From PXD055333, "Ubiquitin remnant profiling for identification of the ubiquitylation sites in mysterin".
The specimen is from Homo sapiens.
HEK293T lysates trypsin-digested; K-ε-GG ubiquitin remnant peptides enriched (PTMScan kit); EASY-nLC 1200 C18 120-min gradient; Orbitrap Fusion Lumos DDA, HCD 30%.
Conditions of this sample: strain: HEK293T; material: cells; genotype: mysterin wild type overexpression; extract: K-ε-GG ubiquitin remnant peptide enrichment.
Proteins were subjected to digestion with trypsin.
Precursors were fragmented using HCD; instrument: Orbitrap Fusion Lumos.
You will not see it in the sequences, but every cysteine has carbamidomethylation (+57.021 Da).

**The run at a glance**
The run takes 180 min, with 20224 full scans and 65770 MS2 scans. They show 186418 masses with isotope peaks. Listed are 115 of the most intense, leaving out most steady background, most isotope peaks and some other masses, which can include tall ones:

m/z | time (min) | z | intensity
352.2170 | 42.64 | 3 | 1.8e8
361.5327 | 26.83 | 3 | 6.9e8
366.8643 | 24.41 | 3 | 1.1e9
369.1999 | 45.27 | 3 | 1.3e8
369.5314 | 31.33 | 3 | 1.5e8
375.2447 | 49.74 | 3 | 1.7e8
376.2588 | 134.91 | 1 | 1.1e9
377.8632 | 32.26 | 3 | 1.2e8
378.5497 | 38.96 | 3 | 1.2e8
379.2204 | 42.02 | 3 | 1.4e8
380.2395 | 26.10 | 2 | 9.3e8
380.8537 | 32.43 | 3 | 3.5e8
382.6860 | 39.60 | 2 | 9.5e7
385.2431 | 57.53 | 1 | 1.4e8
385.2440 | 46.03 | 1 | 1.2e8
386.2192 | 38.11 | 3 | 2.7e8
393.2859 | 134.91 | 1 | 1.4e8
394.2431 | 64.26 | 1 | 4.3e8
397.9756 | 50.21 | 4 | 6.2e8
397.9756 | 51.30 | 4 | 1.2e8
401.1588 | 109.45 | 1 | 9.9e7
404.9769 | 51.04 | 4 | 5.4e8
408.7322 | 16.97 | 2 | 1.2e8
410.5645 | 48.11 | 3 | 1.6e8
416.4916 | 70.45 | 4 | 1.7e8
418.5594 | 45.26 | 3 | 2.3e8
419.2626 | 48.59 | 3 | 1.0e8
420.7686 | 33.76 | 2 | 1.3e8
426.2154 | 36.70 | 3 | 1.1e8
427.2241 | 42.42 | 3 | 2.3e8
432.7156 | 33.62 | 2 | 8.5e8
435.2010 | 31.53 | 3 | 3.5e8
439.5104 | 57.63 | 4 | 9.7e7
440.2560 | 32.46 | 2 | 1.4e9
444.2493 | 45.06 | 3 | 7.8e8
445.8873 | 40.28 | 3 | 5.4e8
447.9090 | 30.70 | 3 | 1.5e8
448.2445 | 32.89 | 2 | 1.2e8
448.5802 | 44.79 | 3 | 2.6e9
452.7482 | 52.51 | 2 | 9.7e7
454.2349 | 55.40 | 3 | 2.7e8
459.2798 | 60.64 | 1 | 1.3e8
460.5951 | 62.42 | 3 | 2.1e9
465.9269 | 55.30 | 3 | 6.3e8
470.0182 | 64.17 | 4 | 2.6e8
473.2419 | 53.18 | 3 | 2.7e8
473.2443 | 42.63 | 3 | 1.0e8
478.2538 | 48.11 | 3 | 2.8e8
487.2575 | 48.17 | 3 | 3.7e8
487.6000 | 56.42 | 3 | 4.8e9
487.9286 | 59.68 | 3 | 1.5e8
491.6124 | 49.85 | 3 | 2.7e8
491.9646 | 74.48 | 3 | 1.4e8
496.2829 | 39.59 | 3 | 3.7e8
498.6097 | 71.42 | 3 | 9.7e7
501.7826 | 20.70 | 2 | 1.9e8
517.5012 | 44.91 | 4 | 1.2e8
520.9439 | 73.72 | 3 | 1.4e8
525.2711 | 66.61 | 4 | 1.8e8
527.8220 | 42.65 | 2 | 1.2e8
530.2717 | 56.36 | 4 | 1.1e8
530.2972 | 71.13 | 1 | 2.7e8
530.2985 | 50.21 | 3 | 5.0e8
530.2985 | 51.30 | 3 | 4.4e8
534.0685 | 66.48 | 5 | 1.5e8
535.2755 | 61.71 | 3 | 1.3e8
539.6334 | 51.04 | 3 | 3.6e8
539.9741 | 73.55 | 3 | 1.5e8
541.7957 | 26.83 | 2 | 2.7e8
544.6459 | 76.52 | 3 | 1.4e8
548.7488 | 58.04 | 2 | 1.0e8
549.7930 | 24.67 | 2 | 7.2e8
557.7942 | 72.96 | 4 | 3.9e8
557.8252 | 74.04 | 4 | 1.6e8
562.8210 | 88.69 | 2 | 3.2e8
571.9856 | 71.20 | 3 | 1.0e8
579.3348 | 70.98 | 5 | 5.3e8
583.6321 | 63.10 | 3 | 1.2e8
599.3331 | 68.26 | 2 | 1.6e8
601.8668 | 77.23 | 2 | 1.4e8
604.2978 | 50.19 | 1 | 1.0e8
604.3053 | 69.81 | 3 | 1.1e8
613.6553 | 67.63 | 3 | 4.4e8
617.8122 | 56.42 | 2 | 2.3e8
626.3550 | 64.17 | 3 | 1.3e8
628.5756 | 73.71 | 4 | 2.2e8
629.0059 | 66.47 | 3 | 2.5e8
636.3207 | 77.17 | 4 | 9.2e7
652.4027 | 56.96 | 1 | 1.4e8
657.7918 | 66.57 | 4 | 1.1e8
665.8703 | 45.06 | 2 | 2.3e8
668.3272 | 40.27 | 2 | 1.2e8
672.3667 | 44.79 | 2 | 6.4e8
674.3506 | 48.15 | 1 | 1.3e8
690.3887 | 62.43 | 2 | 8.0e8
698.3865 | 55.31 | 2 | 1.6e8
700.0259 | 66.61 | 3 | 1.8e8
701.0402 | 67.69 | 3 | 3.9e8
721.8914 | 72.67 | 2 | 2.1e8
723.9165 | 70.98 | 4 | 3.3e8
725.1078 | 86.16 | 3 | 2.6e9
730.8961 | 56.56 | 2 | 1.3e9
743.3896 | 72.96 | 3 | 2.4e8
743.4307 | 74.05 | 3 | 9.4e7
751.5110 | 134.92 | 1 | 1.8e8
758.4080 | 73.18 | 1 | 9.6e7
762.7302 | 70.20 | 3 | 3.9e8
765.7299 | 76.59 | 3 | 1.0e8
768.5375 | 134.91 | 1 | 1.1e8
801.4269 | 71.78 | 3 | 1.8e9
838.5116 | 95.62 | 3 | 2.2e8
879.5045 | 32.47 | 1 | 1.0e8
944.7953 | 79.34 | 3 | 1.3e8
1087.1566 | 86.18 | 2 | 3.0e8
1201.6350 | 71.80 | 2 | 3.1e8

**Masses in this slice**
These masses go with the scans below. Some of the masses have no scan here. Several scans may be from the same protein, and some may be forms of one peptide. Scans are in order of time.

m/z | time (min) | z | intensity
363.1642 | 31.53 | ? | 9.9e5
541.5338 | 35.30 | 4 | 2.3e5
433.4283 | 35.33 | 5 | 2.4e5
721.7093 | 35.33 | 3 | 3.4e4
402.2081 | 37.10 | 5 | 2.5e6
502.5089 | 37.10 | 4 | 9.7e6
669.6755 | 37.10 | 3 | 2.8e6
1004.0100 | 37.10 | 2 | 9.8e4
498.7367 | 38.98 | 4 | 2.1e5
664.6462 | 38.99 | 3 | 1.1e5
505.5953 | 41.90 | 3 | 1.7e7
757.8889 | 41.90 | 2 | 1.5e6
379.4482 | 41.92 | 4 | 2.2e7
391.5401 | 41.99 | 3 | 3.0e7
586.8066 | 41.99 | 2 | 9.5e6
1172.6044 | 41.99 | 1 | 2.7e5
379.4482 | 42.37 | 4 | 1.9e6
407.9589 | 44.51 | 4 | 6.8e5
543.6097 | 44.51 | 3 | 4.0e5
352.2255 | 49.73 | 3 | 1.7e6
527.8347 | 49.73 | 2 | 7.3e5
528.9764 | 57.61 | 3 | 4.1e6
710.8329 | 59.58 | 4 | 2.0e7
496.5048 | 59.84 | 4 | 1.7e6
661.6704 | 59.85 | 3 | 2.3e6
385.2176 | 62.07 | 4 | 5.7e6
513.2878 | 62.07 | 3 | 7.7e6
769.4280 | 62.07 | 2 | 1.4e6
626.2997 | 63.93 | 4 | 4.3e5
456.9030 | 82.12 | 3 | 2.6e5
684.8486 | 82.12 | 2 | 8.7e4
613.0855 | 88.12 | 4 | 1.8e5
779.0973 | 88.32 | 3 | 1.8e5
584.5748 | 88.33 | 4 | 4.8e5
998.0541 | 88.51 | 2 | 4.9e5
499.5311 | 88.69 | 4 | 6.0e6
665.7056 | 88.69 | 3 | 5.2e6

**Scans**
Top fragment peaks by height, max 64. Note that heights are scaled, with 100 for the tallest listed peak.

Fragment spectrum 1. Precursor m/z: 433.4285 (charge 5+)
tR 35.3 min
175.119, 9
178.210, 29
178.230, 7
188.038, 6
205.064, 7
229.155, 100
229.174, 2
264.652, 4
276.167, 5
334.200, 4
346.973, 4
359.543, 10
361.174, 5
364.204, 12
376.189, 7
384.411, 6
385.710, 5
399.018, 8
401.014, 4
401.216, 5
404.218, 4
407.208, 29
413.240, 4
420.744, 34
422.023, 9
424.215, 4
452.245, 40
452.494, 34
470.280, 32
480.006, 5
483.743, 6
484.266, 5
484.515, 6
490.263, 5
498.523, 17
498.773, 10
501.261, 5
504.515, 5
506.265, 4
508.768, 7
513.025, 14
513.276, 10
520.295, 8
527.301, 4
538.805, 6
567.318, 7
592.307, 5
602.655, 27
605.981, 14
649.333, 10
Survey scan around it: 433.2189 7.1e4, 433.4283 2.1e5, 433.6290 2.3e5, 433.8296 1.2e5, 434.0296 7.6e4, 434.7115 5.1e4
Peak labels:
y1: 175.119
y6^2: 364.204
y7^2: 420.744
y8^2: 470.280
y9^2: 538.805
y9^3: 359.543
y10^2: 567.318
y16^3: 602.655
a3: 401.216
Best match: DK(gg)ADRTQTGHVLGNPQRR
Probability correct: 0.90
From: E3 ubiquitin-protein ligase RNF213 (RNF213, Q63HN8)

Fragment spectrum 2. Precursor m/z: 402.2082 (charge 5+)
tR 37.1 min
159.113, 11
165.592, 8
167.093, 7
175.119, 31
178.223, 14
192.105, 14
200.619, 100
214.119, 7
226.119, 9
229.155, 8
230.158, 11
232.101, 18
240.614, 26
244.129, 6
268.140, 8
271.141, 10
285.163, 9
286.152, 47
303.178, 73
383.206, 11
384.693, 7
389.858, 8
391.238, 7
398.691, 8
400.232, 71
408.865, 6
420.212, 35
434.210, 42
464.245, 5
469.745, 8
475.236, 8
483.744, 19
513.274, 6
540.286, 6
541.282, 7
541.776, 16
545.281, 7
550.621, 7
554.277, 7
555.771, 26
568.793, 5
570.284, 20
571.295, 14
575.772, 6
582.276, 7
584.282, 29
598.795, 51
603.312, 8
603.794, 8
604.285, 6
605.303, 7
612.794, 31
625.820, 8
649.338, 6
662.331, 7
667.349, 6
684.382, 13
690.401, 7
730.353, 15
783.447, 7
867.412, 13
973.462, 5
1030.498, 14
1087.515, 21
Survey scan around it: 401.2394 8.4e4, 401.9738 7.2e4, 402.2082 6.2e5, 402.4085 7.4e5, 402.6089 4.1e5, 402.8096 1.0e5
Relative to scan 1, this peptide measures about 156.10 Da lighter. The peaks in common include that scan's y1. Moved by the same mass, divided by the ion's charge: that scan's y6^2 to 286.152 (y5^2 here), y16^3 to 550.621 (y15^3 here).
Peak labels:
y1: 175.119
y2: 303.178
y3: 400.232
y3^2: 200.619
y5: 571.295
y5^2: 286.152
y6: 684.382
y7: 783.447
y15^3: 550.621
b8: 1030.498
b9: 1087.515
b10^2: 612.794
b10^3: 408.865
b11^2: 662.331
y3-NH3: 383.206
y3-NH3^2: 192.105
y5-NH3: 554.277
y6-NH3: 667.349
b10-H2O^2: 603.794
b10-NH3^2: 604.285
internal PQ: 226.119
Best match: DK(gg)ADRTQTGHVLGNPQR
Probability correct: 0.99
From: E3 ubiquitin-protein ligase RNF213 (RNF213, Q63HN8)

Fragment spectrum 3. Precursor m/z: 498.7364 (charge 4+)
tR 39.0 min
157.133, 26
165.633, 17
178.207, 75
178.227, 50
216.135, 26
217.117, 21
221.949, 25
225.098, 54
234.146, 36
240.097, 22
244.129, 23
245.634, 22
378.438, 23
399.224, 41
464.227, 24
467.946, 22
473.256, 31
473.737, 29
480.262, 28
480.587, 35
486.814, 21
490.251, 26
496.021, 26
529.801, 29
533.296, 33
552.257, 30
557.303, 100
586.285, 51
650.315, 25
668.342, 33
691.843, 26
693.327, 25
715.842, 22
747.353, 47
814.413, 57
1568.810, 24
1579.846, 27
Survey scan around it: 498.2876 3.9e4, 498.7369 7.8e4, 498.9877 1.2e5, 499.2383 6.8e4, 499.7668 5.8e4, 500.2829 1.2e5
Peak labels:
y2: 234.146
y5: 533.296
y6: 693.327
b2: 225.098
b7: 747.353
b11^2: 586.285
b12^2: 650.315
y2-H2O: 216.135
y2-NH3: 217.117
b9-H2O^2: 464.227
Best match: SHNASLHPTPEQCEAVSK
Probability correct: 0.90
From: E3 ubiquitin-protein ligase RNF213 (RNF213, Q63HN8)

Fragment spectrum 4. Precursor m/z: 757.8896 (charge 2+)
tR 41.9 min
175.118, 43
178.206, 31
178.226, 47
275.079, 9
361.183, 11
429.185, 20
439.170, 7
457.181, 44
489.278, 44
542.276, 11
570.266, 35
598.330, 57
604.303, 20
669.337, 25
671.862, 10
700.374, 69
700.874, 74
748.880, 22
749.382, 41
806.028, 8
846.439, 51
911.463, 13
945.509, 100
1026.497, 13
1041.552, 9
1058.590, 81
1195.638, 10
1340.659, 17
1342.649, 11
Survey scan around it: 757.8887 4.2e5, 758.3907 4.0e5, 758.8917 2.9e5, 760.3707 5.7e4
Peak labels:
y1: 175.118
y3: 361.183
y4: 489.278
y5: 604.303
y6: 846.439
y7: 945.509
y8: 1058.590
y9: 1195.638
y9^2: 598.330
y10^2: 671.862
y11^2: 700.374
b4: 457.181
b5: 570.266
b6: 669.337
b7: 911.463
b8: 1026.497
b11: 1340.659
b4-H2O: 439.170
a4: 429.185
prec-H2O^2: 748.880
prec-NH3^2: 749.382
y11^2 13C: 700.874
Best match: DGFHLVK(gg)DKADR
Probability correct: 0.99
From: E3 ubiquitin-protein ligase RNF213 (RNF213, Q63HN8)

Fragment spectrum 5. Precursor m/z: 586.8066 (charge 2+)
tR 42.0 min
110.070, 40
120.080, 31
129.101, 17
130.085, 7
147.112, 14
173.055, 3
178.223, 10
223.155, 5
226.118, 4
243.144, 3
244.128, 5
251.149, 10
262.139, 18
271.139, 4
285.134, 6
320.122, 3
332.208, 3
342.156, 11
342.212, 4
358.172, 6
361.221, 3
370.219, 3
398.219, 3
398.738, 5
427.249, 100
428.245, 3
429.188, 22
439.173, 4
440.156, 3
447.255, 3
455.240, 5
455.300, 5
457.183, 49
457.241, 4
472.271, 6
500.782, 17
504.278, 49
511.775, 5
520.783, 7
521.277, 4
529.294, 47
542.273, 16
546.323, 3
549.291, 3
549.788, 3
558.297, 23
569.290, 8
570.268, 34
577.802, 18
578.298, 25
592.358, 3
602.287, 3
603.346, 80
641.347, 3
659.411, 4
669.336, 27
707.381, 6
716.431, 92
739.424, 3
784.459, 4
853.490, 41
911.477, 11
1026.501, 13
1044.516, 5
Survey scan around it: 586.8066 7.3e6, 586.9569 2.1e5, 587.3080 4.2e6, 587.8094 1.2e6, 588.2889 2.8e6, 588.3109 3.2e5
Against scan 4, the neutral mass is about 342.17 Da lighter. Shared peaks include that scan's b4, b5, b6, b7 and b8. Shifted by that mass: that scan's y4 to 147.112 (y1 here), y5 to 262.139 (y2 here), y6 to 504.278 (y3 here), y7 to 603.346 (y4 here), y8 to 716.431 (y5 here).
Peak labels:
y1: 147.112
y2: 262.139
y3: 504.278
y4: 603.346
y5: 716.431
y6: 853.490
y6^2: 427.249
y7^2: 500.782
y8^2: 529.294
b2: 173.055
b3: 320.122
b4: 457.183
b5: 570.268
b6: 669.336
b7: 911.477
b8: 1026.501
y1-H2O: 129.101
y1-NH3: 130.085
y2-H2O: 244.128
y8-NH3^2: 520.783
b4-H2O: 439.173
a4: 429.188
a5: 542.273
prec-H2O^2: 577.802
prec-NH3^2: 578.298
internal HL-CO: 223.155
internal HL: 251.149
internal FH: 285.134
internal GFH: 342.156
internal VK(gg): 342.212
internal K(gg)D: 358.172
internal FHL: 398.219
internal GFHL: 455.240
internal LVK(gg): 455.300
internal VK(gg)D: 457.241
internal HLVK(gg): 592.358
imm H: 110.070
imm F: 120.080
Best match: DGFHLVK(gg)DK
Probability correct: 0.99
From: E3 ubiquitin-protein ligase RNF213 (RNF213, Q63HN8)

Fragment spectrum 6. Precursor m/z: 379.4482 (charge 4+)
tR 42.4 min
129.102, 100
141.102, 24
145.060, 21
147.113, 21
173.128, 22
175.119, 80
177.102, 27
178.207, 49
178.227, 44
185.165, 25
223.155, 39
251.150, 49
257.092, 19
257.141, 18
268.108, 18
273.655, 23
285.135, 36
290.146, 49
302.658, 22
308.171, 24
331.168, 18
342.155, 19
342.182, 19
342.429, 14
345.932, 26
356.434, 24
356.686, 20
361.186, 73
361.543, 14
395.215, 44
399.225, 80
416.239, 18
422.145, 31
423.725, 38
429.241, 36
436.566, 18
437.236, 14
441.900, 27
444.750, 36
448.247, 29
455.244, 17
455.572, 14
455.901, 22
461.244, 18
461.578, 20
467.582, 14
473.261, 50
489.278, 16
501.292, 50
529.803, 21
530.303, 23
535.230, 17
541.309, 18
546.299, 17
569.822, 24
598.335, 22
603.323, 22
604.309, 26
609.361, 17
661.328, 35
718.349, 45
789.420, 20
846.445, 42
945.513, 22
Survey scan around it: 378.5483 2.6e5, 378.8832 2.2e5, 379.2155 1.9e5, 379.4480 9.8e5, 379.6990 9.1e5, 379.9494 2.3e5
Same neutral mass as scan 4, in a different charge state and at about the same time. Recurring here: that scan's y1, y3, y4, y5, y6, y7 and y9^2.
Peak labels:
y1: 175.119
y2: 290.146
y3: 361.186
y4: 489.278
y5: 604.309
y5^2: 302.658
y6: 846.445
y6^2: 423.725
y7: 945.513
y7^2: 473.261
y8^2: 529.803
y9^2: 598.335
y9^3: 399.225
y10^3: 448.247
a2: 145.060
internal GFH: 342.155
internal GFHL: 455.244
y8^2 13C: 530.303
Best match: DGFHLVK(gg)DKADR
Probability correct: 0.65
Alternatives: DGFHLVKDK(gg)ADR, 0.30
The peaks do not settle the modification site.
From: E3 ubiquitin-protein ligase RNF213 (RNF213, Q63HN8)

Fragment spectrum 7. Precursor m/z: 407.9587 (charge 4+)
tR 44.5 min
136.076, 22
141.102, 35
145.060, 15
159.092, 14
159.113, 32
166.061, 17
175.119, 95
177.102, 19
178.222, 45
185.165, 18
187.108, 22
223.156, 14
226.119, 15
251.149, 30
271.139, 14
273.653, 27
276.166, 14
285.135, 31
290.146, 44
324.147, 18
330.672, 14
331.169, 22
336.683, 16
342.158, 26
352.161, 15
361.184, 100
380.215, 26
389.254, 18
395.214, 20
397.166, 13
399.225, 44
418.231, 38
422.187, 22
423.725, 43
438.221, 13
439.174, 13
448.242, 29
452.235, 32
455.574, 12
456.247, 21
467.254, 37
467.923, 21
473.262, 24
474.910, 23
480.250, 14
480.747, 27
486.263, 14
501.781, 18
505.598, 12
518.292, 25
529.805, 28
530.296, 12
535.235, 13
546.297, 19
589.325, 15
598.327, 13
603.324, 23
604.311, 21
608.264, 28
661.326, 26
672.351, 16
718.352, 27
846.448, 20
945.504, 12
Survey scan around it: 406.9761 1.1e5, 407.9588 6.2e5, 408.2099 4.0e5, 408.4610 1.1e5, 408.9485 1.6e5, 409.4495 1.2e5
Peak labels: no assignments
Best match: unknown

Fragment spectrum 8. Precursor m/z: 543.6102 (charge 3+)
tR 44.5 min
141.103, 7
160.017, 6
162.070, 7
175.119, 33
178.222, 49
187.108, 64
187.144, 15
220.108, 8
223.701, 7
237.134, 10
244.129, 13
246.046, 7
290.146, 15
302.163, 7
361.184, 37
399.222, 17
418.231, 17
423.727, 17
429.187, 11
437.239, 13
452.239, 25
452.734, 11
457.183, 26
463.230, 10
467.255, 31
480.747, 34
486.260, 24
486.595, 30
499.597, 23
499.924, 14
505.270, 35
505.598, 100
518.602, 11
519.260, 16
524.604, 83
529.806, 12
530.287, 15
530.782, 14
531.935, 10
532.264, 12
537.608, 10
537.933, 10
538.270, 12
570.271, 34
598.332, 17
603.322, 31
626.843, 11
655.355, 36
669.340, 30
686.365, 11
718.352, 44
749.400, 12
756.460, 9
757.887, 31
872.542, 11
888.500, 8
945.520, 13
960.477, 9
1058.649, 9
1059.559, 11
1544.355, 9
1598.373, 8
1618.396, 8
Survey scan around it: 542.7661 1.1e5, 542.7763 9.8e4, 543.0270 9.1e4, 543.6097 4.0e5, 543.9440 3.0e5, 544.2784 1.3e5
Compared with scan 4, this peptide measures about 114.04 Da heavier. Recurring here: that scan's b4, b5, b6, y1 and y3. Moved by the same mass, divided by the ion's charge: scan 4's y4 to 603.322, y5 to 718.352, y6 to 960.477, y7 to 1059.559, y9^2 to 655.355.
Peak labels:
y1: 175.119
y2: 290.146
y3: 361.184
y4: 603.322
y4^2: 302.163
y5: 718.352
y6: 960.477
y6^2: 480.747
y7: 1059.559
y7^2: 530.287
y9^2: 655.355
y9^3: 437.239
y10^3: 486.260
y11^3: 505.270
b4: 457.183
b5: 570.271
b6: 669.340
a4: 429.187
prec-H2O^3: 537.608
prec-NH3^3: 537.933
y10^3 13C: 486.595
prec-NH3^3 13C: 538.270
Best match: DGFHLVK(gg)DK(gg)ADR
Probability correct: 0.90
From: E3 ubiquitin-protein ligase RNF213 (RNF213, Q63HN8)

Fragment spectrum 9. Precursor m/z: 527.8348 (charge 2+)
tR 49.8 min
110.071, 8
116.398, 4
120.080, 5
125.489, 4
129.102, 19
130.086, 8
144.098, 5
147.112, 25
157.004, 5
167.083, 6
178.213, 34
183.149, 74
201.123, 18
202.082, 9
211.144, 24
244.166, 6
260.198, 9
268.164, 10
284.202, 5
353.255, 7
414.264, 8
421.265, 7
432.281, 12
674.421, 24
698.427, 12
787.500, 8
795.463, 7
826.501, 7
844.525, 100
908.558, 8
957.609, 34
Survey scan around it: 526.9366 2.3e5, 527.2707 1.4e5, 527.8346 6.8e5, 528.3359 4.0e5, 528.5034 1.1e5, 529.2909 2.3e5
Peak labels:
y1: 147.112
y2: 260.198
y4: 432.281
y5: 674.421
y6: 787.500
y7: 844.525
y8: 957.609
b2: 211.144
b3: 268.164
b7: 795.463
b8: 908.558
y1-H2O: 129.102
y1-NH3: 130.086
a2: 183.149
Best match: PLGIK(gg)TALK
Probability correct: 0.99
From: E3 ubiquitin-protein ligase RNF213 (RNF213, Q63HN8)

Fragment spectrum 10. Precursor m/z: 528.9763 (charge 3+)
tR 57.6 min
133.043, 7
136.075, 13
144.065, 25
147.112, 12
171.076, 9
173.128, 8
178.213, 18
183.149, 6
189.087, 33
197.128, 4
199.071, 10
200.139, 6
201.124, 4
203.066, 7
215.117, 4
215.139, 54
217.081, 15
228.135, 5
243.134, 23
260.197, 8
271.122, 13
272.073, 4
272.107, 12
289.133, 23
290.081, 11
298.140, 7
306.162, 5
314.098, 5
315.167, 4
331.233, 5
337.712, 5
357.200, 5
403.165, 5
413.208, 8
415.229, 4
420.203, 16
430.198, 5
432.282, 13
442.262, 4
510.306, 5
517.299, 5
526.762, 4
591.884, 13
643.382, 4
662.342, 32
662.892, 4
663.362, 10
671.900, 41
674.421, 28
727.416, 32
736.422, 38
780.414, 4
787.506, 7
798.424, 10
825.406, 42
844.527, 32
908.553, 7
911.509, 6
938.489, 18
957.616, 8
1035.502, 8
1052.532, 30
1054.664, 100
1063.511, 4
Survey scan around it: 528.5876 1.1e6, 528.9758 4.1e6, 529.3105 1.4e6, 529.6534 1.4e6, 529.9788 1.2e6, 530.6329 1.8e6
Relative to scan 9, this peptide measures about 530.25 Da heavier. The peaks in common include scan 9's y1, y2, y4, y5, y6, y7 and y8. Moved by the same mass: that scan's b3 to 798.424 (b7 here).
Peak labels:
y1: 147.112
y2: 260.197
y3: 331.233
y4: 432.282
y5: 674.421
y5^2: 337.712
y6: 787.506
y7: 844.527
y8: 957.616
y9: 1054.664
y10^2: 591.884
y11^2: 671.900
y12^2: 736.422
b2: 243.134
b3: 403.165
b7: 798.424
b8: 911.509
b11^2: 663.362
y11-H2O^2: 662.892
y12-H2O^2: 727.416
b7-H2O: 780.414
a2: 215.139
internal EC-H2O: 272.073
internal CK: 289.133
internal EC: 290.081
internal K(gg)TA: 415.229
imm C(cam): 133.043
Best match: LECKPLGIK(gg)TALK
Probability correct: 0.99
From: E3 ubiquitin-protein ligase RNF213 (RNF213, Q63HN8)

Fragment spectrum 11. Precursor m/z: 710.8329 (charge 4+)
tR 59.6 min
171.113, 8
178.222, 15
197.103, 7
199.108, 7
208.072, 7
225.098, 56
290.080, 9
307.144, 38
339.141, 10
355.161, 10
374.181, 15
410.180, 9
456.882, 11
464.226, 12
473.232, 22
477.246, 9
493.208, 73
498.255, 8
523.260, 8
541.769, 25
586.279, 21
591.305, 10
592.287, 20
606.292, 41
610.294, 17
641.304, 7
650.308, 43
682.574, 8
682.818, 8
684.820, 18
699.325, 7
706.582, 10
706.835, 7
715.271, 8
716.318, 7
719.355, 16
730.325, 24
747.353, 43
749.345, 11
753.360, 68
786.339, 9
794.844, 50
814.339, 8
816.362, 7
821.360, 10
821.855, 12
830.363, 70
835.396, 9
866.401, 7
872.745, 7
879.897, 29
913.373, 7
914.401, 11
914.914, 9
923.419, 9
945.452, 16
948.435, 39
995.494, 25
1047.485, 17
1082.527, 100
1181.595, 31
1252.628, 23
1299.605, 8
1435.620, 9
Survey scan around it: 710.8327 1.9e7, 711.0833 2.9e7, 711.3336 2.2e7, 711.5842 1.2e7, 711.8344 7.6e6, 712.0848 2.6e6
Against scan 3, this peptide measures about 848.39 Da heavier. Shared peaks include that scan's b2, b7, b11^2 and b12^2. Shifted by that mass: scan 3's y2 to 1082.527 (y8 here).
Peak labels:
y2: 307.144
y4: 493.208
y5: 606.292
y6: 753.360
y7: 995.494
y7^2: 498.255
y8: 1082.527
y8^2: 541.769
y9: 1181.595
y9^2: 591.305
y10: 1252.628
y13^2: 835.396
y15^2: 948.435
y17^2: 1047.485
y22^3: 872.745
b2: 225.098
b3: 339.141
b4: 410.180
b6: 610.294
b7: 747.353
b7^2: 374.181
b9: 945.452
b9^2: 473.232
b11^2: 586.279
b12: 1299.605
b12^2: 650.308
b13^2: 730.325
b14^2: 794.844
b15^2: 830.363
b16^2: 879.897
b17^2: 923.419
b6-H2O: 592.287
b9-H2O^2: 464.226
b12-H2O^2: 641.304
b14-NH3^2: 786.339
b15-H2O^2: 821.360
b15-NH3^2: 821.855
b17-H2O^2: 914.401
a2: 197.103
a7: 719.355
prec-NH3^4: 706.582
internal AV: 171.113
internal PT: 199.108
internal CE: 290.080
internal PEQ: 355.161
internal SK(gg)F: 477.246
internal PEQCEA: 715.271
prec-NH3^4 13C: 706.835
Best match: SHNASLHPTPEQCEAVSK(gg)FIGECK
Probability correct: 0.99
From: E3 ubiquitin-protein ligase RNF213 (RNF213, Q63HN8)

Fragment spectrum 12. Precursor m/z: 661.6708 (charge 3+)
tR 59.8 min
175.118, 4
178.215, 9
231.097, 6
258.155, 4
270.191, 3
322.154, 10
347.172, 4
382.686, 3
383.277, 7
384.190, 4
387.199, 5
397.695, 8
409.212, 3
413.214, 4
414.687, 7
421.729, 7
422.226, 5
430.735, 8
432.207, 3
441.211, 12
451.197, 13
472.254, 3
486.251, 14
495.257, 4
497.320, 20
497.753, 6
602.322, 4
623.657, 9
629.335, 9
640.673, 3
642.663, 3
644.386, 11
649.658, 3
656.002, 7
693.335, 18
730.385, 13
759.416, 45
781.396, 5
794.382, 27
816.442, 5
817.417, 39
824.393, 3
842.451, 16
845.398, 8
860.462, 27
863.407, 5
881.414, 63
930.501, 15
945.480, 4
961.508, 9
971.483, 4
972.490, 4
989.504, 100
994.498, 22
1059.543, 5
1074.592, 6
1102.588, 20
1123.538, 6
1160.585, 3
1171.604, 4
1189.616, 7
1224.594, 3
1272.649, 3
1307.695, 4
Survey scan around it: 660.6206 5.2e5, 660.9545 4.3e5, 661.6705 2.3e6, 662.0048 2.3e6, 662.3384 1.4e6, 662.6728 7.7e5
Peak labels:
y1: 175.118
y2: 322.154
y3: 451.197
y4: 693.335
y4^2: 347.172
y5: 794.382
y5^2: 397.695
y6: 881.414
y6^2: 441.211
y7: 994.498
y7^2: 497.753
y8: 1123.538
y9: 1224.594
b2: 270.191
b3: 383.277
b4: 497.320
b5: 644.386
b6: 759.416
b7: 860.462
b7^2: 430.735
b8: 989.504
b8^2: 495.257
b9: 1102.588
b10: 1189.616
y2-CH4SO: 258.155
y3-CH4SO: 387.199
y4-CH4SO: 629.335
y5-CH4SO: 730.385
y6-CH4SO: 817.417
y6-H2O: 863.407
y6-CH4SO^2: 409.212
y6-H2O^2: 432.207
y7-CH4SO: 930.501
y8-CH4SO: 1059.543
y9-CH4SO: 1160.585
b7-H2O: 842.451
b7-H2O^2: 421.729
b7-NH3^2: 422.226
b8-H2O^2: 486.251
b10-H2O: 1171.604
b11-H2O: 1272.649
a8: 961.508
a9: 1074.592
internal TE: 231.097
Best match: RLLNFDTELSTK(gg)EM(ox)R
Probability correct: 0.99
From: E3 ubiquitin-protein ligase RNF213 (RNF213, Q63HN8)

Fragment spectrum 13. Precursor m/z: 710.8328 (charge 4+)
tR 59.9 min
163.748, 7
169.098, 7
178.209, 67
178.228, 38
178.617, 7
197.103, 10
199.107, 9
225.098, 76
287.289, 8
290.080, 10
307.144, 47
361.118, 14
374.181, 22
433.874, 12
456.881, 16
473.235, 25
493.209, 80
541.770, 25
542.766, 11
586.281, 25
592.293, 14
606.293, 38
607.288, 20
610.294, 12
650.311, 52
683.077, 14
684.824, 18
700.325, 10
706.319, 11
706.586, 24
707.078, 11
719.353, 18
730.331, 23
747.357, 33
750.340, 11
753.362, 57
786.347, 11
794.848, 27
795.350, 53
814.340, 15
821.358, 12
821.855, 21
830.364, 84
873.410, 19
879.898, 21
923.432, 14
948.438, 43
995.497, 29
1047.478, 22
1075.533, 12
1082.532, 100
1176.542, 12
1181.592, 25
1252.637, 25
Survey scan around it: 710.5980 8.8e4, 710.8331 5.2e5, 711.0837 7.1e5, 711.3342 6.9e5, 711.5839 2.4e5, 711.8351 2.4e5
The same precursor as scan 11 and at about the same time. Recurring here: that scan's y6, y7, y8, y8^2, y9, y10, y15^2 and y17^2.
Peak labels:
y2: 307.144
y4: 493.209
y5: 606.293
y6: 753.362
y7: 995.497
y8: 1082.532
y8^2: 541.770
y9: 1181.592
y10: 1252.637
y15^2: 948.438
y17^2: 1047.478
b2: 225.098
b6: 610.294
b7: 747.357
b7^2: 374.181
b9^2: 473.235
b11^2: 586.281
b12^2: 650.311
b12^3: 433.874
b13^2: 730.331
b14^2: 794.848
b15^2: 830.364
b16^2: 879.898
b6-H2O: 592.293
b15-H2O^2: 821.358
b15-NH3^2: 821.855
a2: 197.103
prec-NH3^4: 706.586
internal PT: 199.107
internal CE: 290.080
internal CEA: 361.118
Best match: SHNASLHPTPEQCEAVSK(gg)FIGECK
Probability correct: 0.99
From: E3 ubiquitin-protein ligase RNF213 (RNF213, Q63HN8)

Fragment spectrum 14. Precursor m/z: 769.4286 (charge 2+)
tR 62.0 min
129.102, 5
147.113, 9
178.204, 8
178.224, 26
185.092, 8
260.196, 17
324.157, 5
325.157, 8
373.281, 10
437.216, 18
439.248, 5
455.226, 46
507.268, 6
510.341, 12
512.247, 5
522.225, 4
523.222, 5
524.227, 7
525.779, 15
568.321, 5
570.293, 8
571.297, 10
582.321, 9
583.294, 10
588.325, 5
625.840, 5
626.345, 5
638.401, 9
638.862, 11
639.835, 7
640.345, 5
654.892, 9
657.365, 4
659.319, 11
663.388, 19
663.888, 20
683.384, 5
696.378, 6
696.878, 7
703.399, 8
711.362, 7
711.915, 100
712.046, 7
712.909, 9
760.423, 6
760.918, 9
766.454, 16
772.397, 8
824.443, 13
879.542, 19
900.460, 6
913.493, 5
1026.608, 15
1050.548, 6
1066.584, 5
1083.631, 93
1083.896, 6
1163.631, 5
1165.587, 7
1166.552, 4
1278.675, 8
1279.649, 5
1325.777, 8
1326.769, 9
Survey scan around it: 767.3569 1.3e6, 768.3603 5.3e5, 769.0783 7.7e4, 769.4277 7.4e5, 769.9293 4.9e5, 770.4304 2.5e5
Peak labels:
y1: 147.113
y2: 260.196
y3: 373.281
y4: 510.341
y5: 638.401
y6: 766.454
y7: 879.542
y8: 1026.608
y9: 1083.631
y10: 1325.777
y10^2: 663.388
y11^2: 711.915
b3: 455.226
b4: 512.247
b5: 659.319
b6: 772.397
b7: 900.460
b9: 1165.587
b9^2: 583.294
b10: 1278.675
b10^2: 639.835
b11^2: 696.378
y1-H2O: 129.102
y11-NH3^2: 703.399
b3-H2O: 437.216
a2: 185.092
prec-H2O^2: 760.423
prec-NH3^2: 760.918
internal LQQH: 507.268
y10^2 13C: 663.888
b11^2 13C: 696.878
y10 13C: 1326.769
Best match: DPK(gg)GFLQQHILK
Probability correct: 0.99
From: E3 ubiquitin-protein ligase RNF213 (RNF213, Q63HN8)

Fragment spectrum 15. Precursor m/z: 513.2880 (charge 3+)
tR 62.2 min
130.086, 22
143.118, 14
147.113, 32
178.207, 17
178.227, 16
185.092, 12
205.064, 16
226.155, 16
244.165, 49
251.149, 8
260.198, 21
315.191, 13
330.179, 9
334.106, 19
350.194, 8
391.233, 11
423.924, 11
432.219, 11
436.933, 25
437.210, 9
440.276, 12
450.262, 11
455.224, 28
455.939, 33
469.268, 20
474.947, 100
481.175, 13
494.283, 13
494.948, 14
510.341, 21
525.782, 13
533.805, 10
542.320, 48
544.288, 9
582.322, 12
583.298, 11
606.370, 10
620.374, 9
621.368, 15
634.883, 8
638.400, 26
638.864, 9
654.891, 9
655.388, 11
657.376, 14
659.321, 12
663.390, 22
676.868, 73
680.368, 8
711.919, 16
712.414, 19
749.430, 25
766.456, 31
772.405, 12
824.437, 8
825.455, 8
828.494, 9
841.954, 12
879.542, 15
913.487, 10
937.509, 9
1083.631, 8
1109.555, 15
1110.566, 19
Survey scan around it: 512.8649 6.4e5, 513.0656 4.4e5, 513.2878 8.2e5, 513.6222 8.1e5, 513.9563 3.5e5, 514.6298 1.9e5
The same neutral mass as scan 14, at another charge and at about the same time. Recurring here: scan 14's y2, y4, y5, y6, y7, y9, y10^2 and y11^2.
Peak labels:
y1: 147.113
y2: 260.198
y4: 510.341
y5: 638.400
y6: 766.456
y7: 879.542
y7^2: 440.276
y9: 1083.631
y9^2: 542.320
y10^2: 663.390
y11^2: 711.919
y11^3: 474.947
b3: 455.224
b5: 659.321
b6: 772.405
b9^2: 583.298
y1-NH3: 130.086
y5-NH3: 621.368
y6-NH3: 749.430
y9-NH3^2: 533.805
b3-H2O: 437.210
a2: 185.092
internal PK(gg)GF: 544.288
internal PK(gg)GFL: 657.376
y11^2 13C: 712.414
Best match: DPK(gg)GFLQQHILK
Probability correct: 0.99
From: E3 ubiquitin-protein ligase RNF213 (RNF213, Q63HN8)

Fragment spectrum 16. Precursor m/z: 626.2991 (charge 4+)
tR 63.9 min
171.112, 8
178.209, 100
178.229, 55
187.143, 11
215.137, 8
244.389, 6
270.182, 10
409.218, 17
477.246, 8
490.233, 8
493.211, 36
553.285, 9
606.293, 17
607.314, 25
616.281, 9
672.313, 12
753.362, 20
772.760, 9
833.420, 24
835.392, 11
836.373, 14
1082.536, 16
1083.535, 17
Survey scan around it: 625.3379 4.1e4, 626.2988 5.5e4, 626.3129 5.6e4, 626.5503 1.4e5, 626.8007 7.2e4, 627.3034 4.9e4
Relative to scan 13, the neutral mass is about 338.13 Da lighter. Shared peaks include scan 13's y4, y5, y6 and y8. Shifted by that mass: that scan's b7 to 409.218 (b4 here).
Peak labels:
y4: 493.211
y5: 606.293
y6: 753.362
y8: 1082.536
y13^2: 835.392
b4: 409.218
b6: 607.314
b8: 833.420
internal SK(gg)F: 477.246
y8 13C: 1083.535
Best match: ASLHPTPEQCEAVSK(gg)FIGECK
Probability correct: 0.90
From: E3 ubiquitin-protein ligase RNF213 (RNF213, Q63HN8)

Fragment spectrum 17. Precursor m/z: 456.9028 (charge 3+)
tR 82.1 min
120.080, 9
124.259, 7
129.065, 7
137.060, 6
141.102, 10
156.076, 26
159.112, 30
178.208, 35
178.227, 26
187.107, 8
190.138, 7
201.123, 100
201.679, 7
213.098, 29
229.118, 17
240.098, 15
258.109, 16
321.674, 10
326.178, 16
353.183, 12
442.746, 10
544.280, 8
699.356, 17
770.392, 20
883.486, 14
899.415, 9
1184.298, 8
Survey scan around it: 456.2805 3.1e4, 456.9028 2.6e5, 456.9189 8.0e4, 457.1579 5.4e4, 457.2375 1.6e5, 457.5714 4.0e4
Peak labels:
y1: 156.076
y2: 213.098
y3: 326.178
y5: 699.356
y6: 770.392
y7: 883.486
b2: 229.118
a2: 201.123
internal EQ-H2O: 240.098
internal EQ: 258.109
Best match: DLEQLAK(gg)MLGH
Probability correct: 0.99
From: E3 ubiquitin-protein ligase RNF213 (RNF213, Q63HN8)

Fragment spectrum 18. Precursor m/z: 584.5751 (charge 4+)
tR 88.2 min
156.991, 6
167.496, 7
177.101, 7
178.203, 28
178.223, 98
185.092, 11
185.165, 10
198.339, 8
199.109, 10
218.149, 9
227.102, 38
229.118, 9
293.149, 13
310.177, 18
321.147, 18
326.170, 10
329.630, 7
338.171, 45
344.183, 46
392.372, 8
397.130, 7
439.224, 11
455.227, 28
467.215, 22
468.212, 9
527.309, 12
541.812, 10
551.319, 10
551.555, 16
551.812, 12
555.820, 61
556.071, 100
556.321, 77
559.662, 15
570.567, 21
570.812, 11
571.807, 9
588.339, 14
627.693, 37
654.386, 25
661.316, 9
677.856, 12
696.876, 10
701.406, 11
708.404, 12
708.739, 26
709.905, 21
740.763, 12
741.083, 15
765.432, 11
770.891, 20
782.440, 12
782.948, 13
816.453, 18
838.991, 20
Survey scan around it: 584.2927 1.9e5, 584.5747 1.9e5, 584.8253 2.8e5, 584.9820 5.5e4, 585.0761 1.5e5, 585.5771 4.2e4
Relative to scan 15, the neutral mass is about 797.43 Da heavier. Recurring here: that scan's b3. Moved by the same mass, divided by the ion's charge: that scan's y7^2 to 838.991 (y14^2 here), y11^3 to 740.763 (y18^3 here).
Peak labels:
y2: 218.149
y5: 588.339
y6: 701.406
y7: 816.453
y11^2: 654.386
y13^2: 782.440
y14^2: 838.991
y14^3: 559.662
y16^3: 627.693
y17^3: 708.404
y18^3: 740.763
y18^4: 555.820
b3: 455.227
y12-NH3^2: 709.905
a2: 185.092
y18^4 13C: 556.071
y18^4 13C2: 556.321
y17^3 13C: 708.739
y13^2 13C: 782.948
Best match: DPK(gg)GFLQQHILKDLEQLAK
Probability correct: 0.99
From: E3 ubiquitin-protein ligase RNF213 (RNF213, Q63HN8)

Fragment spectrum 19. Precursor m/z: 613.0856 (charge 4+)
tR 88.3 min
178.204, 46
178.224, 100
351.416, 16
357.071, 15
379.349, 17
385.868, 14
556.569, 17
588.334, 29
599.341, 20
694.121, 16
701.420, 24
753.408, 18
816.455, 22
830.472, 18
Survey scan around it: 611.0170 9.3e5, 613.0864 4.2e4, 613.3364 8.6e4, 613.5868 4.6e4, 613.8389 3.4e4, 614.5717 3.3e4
Peak labels:
y5: 588.334
y6: 701.420
y7: 816.455
y13-H2O^2: 830.472
Best match: DPK(gg)GFLQQHILK(gg)DLEQLAK
Probability correct: 0.35
From: E3 ubiquitin-protein ligase RNF213 (RNF213, Q63HN8), if the peptide is right

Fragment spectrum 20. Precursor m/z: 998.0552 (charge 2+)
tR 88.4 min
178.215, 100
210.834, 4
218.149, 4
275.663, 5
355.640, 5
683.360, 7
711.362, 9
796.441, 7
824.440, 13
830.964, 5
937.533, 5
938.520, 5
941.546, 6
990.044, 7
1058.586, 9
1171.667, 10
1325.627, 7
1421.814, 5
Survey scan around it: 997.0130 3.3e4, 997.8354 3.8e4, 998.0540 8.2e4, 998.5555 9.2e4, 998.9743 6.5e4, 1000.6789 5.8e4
Peak labels:
y2: 218.149
y8: 1058.586
y9: 1171.667
y11: 1421.814
b6: 711.362
b7: 824.440
b8: 937.533
y13-NH3^2: 830.964
a6: 683.360
Best match: GFLQQHILK(gg)DLEQLAK
Probability correct: 0.90
From: E3 ubiquitin-protein ligase RNF213 (RNF213, Q63HN8)

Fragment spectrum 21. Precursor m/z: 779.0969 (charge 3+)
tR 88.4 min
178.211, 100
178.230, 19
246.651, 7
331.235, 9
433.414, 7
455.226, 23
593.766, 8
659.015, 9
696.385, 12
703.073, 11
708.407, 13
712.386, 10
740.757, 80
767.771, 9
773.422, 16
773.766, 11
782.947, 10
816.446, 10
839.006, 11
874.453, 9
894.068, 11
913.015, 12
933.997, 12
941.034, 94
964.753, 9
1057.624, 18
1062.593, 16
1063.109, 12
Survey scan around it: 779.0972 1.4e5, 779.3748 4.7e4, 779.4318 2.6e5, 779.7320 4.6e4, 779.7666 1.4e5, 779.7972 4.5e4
Same neutral mass as scan 18, in a different charge state and at about the same time. The peaks in common include that scan's b3, y7, y17^3 and y18^3.
Peak labels:
y3: 331.235
y7: 816.446
y9: 1057.624
y16^2: 941.034
y17^3: 708.407
y18^3: 740.757
b3: 455.226
b11^2: 696.385
prec-NH3^3: 773.422
Best match: DPK(gg)GFLQQHILKDLEQLAK
Probability correct: 0.90
From: E3 ubiquitin-protein ligase RNF213 (RNF213, Q63HN8)

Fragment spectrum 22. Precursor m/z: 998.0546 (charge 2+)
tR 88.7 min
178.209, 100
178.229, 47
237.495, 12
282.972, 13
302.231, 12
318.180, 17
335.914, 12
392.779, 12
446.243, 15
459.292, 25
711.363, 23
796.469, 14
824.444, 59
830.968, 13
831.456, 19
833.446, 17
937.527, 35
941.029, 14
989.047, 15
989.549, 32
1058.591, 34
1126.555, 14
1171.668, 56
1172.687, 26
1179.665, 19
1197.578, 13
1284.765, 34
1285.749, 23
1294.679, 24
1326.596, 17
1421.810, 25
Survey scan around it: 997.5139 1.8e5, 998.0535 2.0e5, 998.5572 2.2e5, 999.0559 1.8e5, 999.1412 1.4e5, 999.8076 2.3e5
Same precursor as scan 20 and at about the same time. The peaks in common include that scan's b6, b7, b8, y8, y9 and y11.
Peak labels:
y4: 459.292
y8: 1058.591
y9: 1171.668
y10: 1284.765
y11: 1421.810
b3: 318.180
b4: 446.243
b6: 711.363
b7: 824.444
b8: 937.527
b9: 1179.665
b10: 1294.679
y13-NH3^2: 830.968
prec-H2O^2: 989.047
prec-NH3^2: 989.549
Best match: GFLQQHILK(gg)DLEQLAK
Probability correct: 0.99
From: E3 ubiquitin-protein ligase RNF213 (RNF213, Q63HN8)

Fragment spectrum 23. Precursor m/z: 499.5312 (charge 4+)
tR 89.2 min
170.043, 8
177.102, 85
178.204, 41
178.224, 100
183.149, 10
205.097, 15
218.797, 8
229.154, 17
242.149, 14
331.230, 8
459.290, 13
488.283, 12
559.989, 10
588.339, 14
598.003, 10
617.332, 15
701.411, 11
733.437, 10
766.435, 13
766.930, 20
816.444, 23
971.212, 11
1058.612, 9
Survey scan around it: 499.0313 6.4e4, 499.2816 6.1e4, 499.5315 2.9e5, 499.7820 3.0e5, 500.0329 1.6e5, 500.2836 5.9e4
Compared with scan 18, this peptide measures about 340.18 Da lighter. The peaks in common include scan 18's y5, y6 and y7.
Peak labels:
y3: 331.230
y4: 459.290
y5: 588.339
y6: 701.411
y7: 816.444
y13^3: 559.989
b2: 205.097
y12-H2O^2: 766.435
y12-NH3^2: 766.930
a2: 177.102
internal LQ: 242.149
Best match: GFLQQHILK(gg)DLEQLAK
Probability correct: 0.90
From: E3 ubiquitin-protein ligase RNF213 (RNF213, Q63HN8)

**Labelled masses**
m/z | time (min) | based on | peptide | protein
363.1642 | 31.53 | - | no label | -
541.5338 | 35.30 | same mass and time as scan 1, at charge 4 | DK(gg)ADRTQTGHVLGNPQRR | RNF213
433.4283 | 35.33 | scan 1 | DK(gg)ADRTQTGHVLGNPQRR | RNF213
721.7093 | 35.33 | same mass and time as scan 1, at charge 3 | DK(gg)ADRTQTGHVLGNPQRR | RNF213
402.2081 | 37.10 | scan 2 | DK(gg)ADRTQTGHVLGNPQR | RNF213
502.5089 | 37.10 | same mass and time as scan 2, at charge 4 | DK(gg)ADRTQTGHVLGNPQR | RNF213
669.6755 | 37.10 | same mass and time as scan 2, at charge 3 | DK(gg)ADRTQTGHVLGNPQR | RNF213
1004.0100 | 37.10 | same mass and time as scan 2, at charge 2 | DK(gg)ADRTQTGHVLGNPQR | RNF213
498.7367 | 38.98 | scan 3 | SHNASLHPTPEQCEAVSK | RNF213
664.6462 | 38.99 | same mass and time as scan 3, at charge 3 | SHNASLHPTPEQCEAVSK | RNF213
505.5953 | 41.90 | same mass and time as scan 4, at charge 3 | DGFHLVK(gg)DKADR | RNF213
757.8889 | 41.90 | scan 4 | DGFHLVK(gg)DKADR | RNF213
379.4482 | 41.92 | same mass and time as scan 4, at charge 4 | DGFHLVK(gg)DKADR | RNF213
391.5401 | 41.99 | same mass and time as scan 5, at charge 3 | DGFHLVK(gg)DK | RNF213
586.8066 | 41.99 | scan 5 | DGFHLVK(gg)DK | RNF213
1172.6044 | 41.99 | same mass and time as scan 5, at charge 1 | DGFHLVK(gg)DK | RNF213
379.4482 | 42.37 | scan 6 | DGFHLVK(gg)DKADR (site uncertain) | RNF213
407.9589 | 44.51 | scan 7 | no label | -
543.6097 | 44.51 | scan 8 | DGFHLVK(gg)DK(gg)ADR | RNF213
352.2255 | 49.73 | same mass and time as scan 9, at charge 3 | PLGIK(gg)TALK | RNF213
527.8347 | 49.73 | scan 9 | PLGIK(gg)TALK | RNF213
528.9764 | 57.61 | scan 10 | LECKPLGIK(gg)TALK | RNF213
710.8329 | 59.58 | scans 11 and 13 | SHNASLHPTPEQCEAVSK(gg)FIGECK | RNF213
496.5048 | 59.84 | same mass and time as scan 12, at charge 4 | RLLNFDTELSTK(gg)EM(ox)R | RNF213
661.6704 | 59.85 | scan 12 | RLLNFDTELSTK(gg)EM(ox)R | RNF213
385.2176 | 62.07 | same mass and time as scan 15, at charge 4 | DPK(gg)GFLQQHILK | RNF213
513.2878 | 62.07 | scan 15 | DPK(gg)GFLQQHILK | RNF213
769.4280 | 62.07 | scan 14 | DPK(gg)GFLQQHILK | RNF213
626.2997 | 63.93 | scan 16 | ASLHPTPEQCEAVSK(gg)FIGECK | RNF213
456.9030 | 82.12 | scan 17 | DLEQLAK(gg)MLGH | RNF213
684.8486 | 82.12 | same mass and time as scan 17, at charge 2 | DLEQLAK(gg)MLGH | RNF213
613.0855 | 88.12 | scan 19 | DPK(gg)GFLQQHILK(gg)DLEQLAK (only a guess) | RNF213, if the peptide is right
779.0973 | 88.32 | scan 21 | DPK(gg)GFLQQHILKDLEQLAK | RNF213
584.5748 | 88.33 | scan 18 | DPK(gg)GFLQQHILKDLEQLAK | RNF213
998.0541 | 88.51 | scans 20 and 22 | GFLQQHILK(gg)DLEQLAK | RNF213
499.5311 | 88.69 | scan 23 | GFLQQHILK(gg)DLEQLAK | RNF213
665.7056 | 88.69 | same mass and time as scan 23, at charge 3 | GFLQQHILK(gg)DLEQLAK | RNF213

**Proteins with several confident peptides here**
- Scans 1, 2, 3, 4, 5, 6, 8, 9, 10, 11, 12, 13, 14, 15, 16, 17, 18, 20, 21, 22 and 23: 14 peptides of E3 ubiquitin-protein ligase RNF213 (RNF213, Q63HN8). These scans cover residues 4346-4358, 4385-4408, 4541-4565, 4611-4633 and 4660-4674 of its 5207 residues. Scan 19 may belong here too.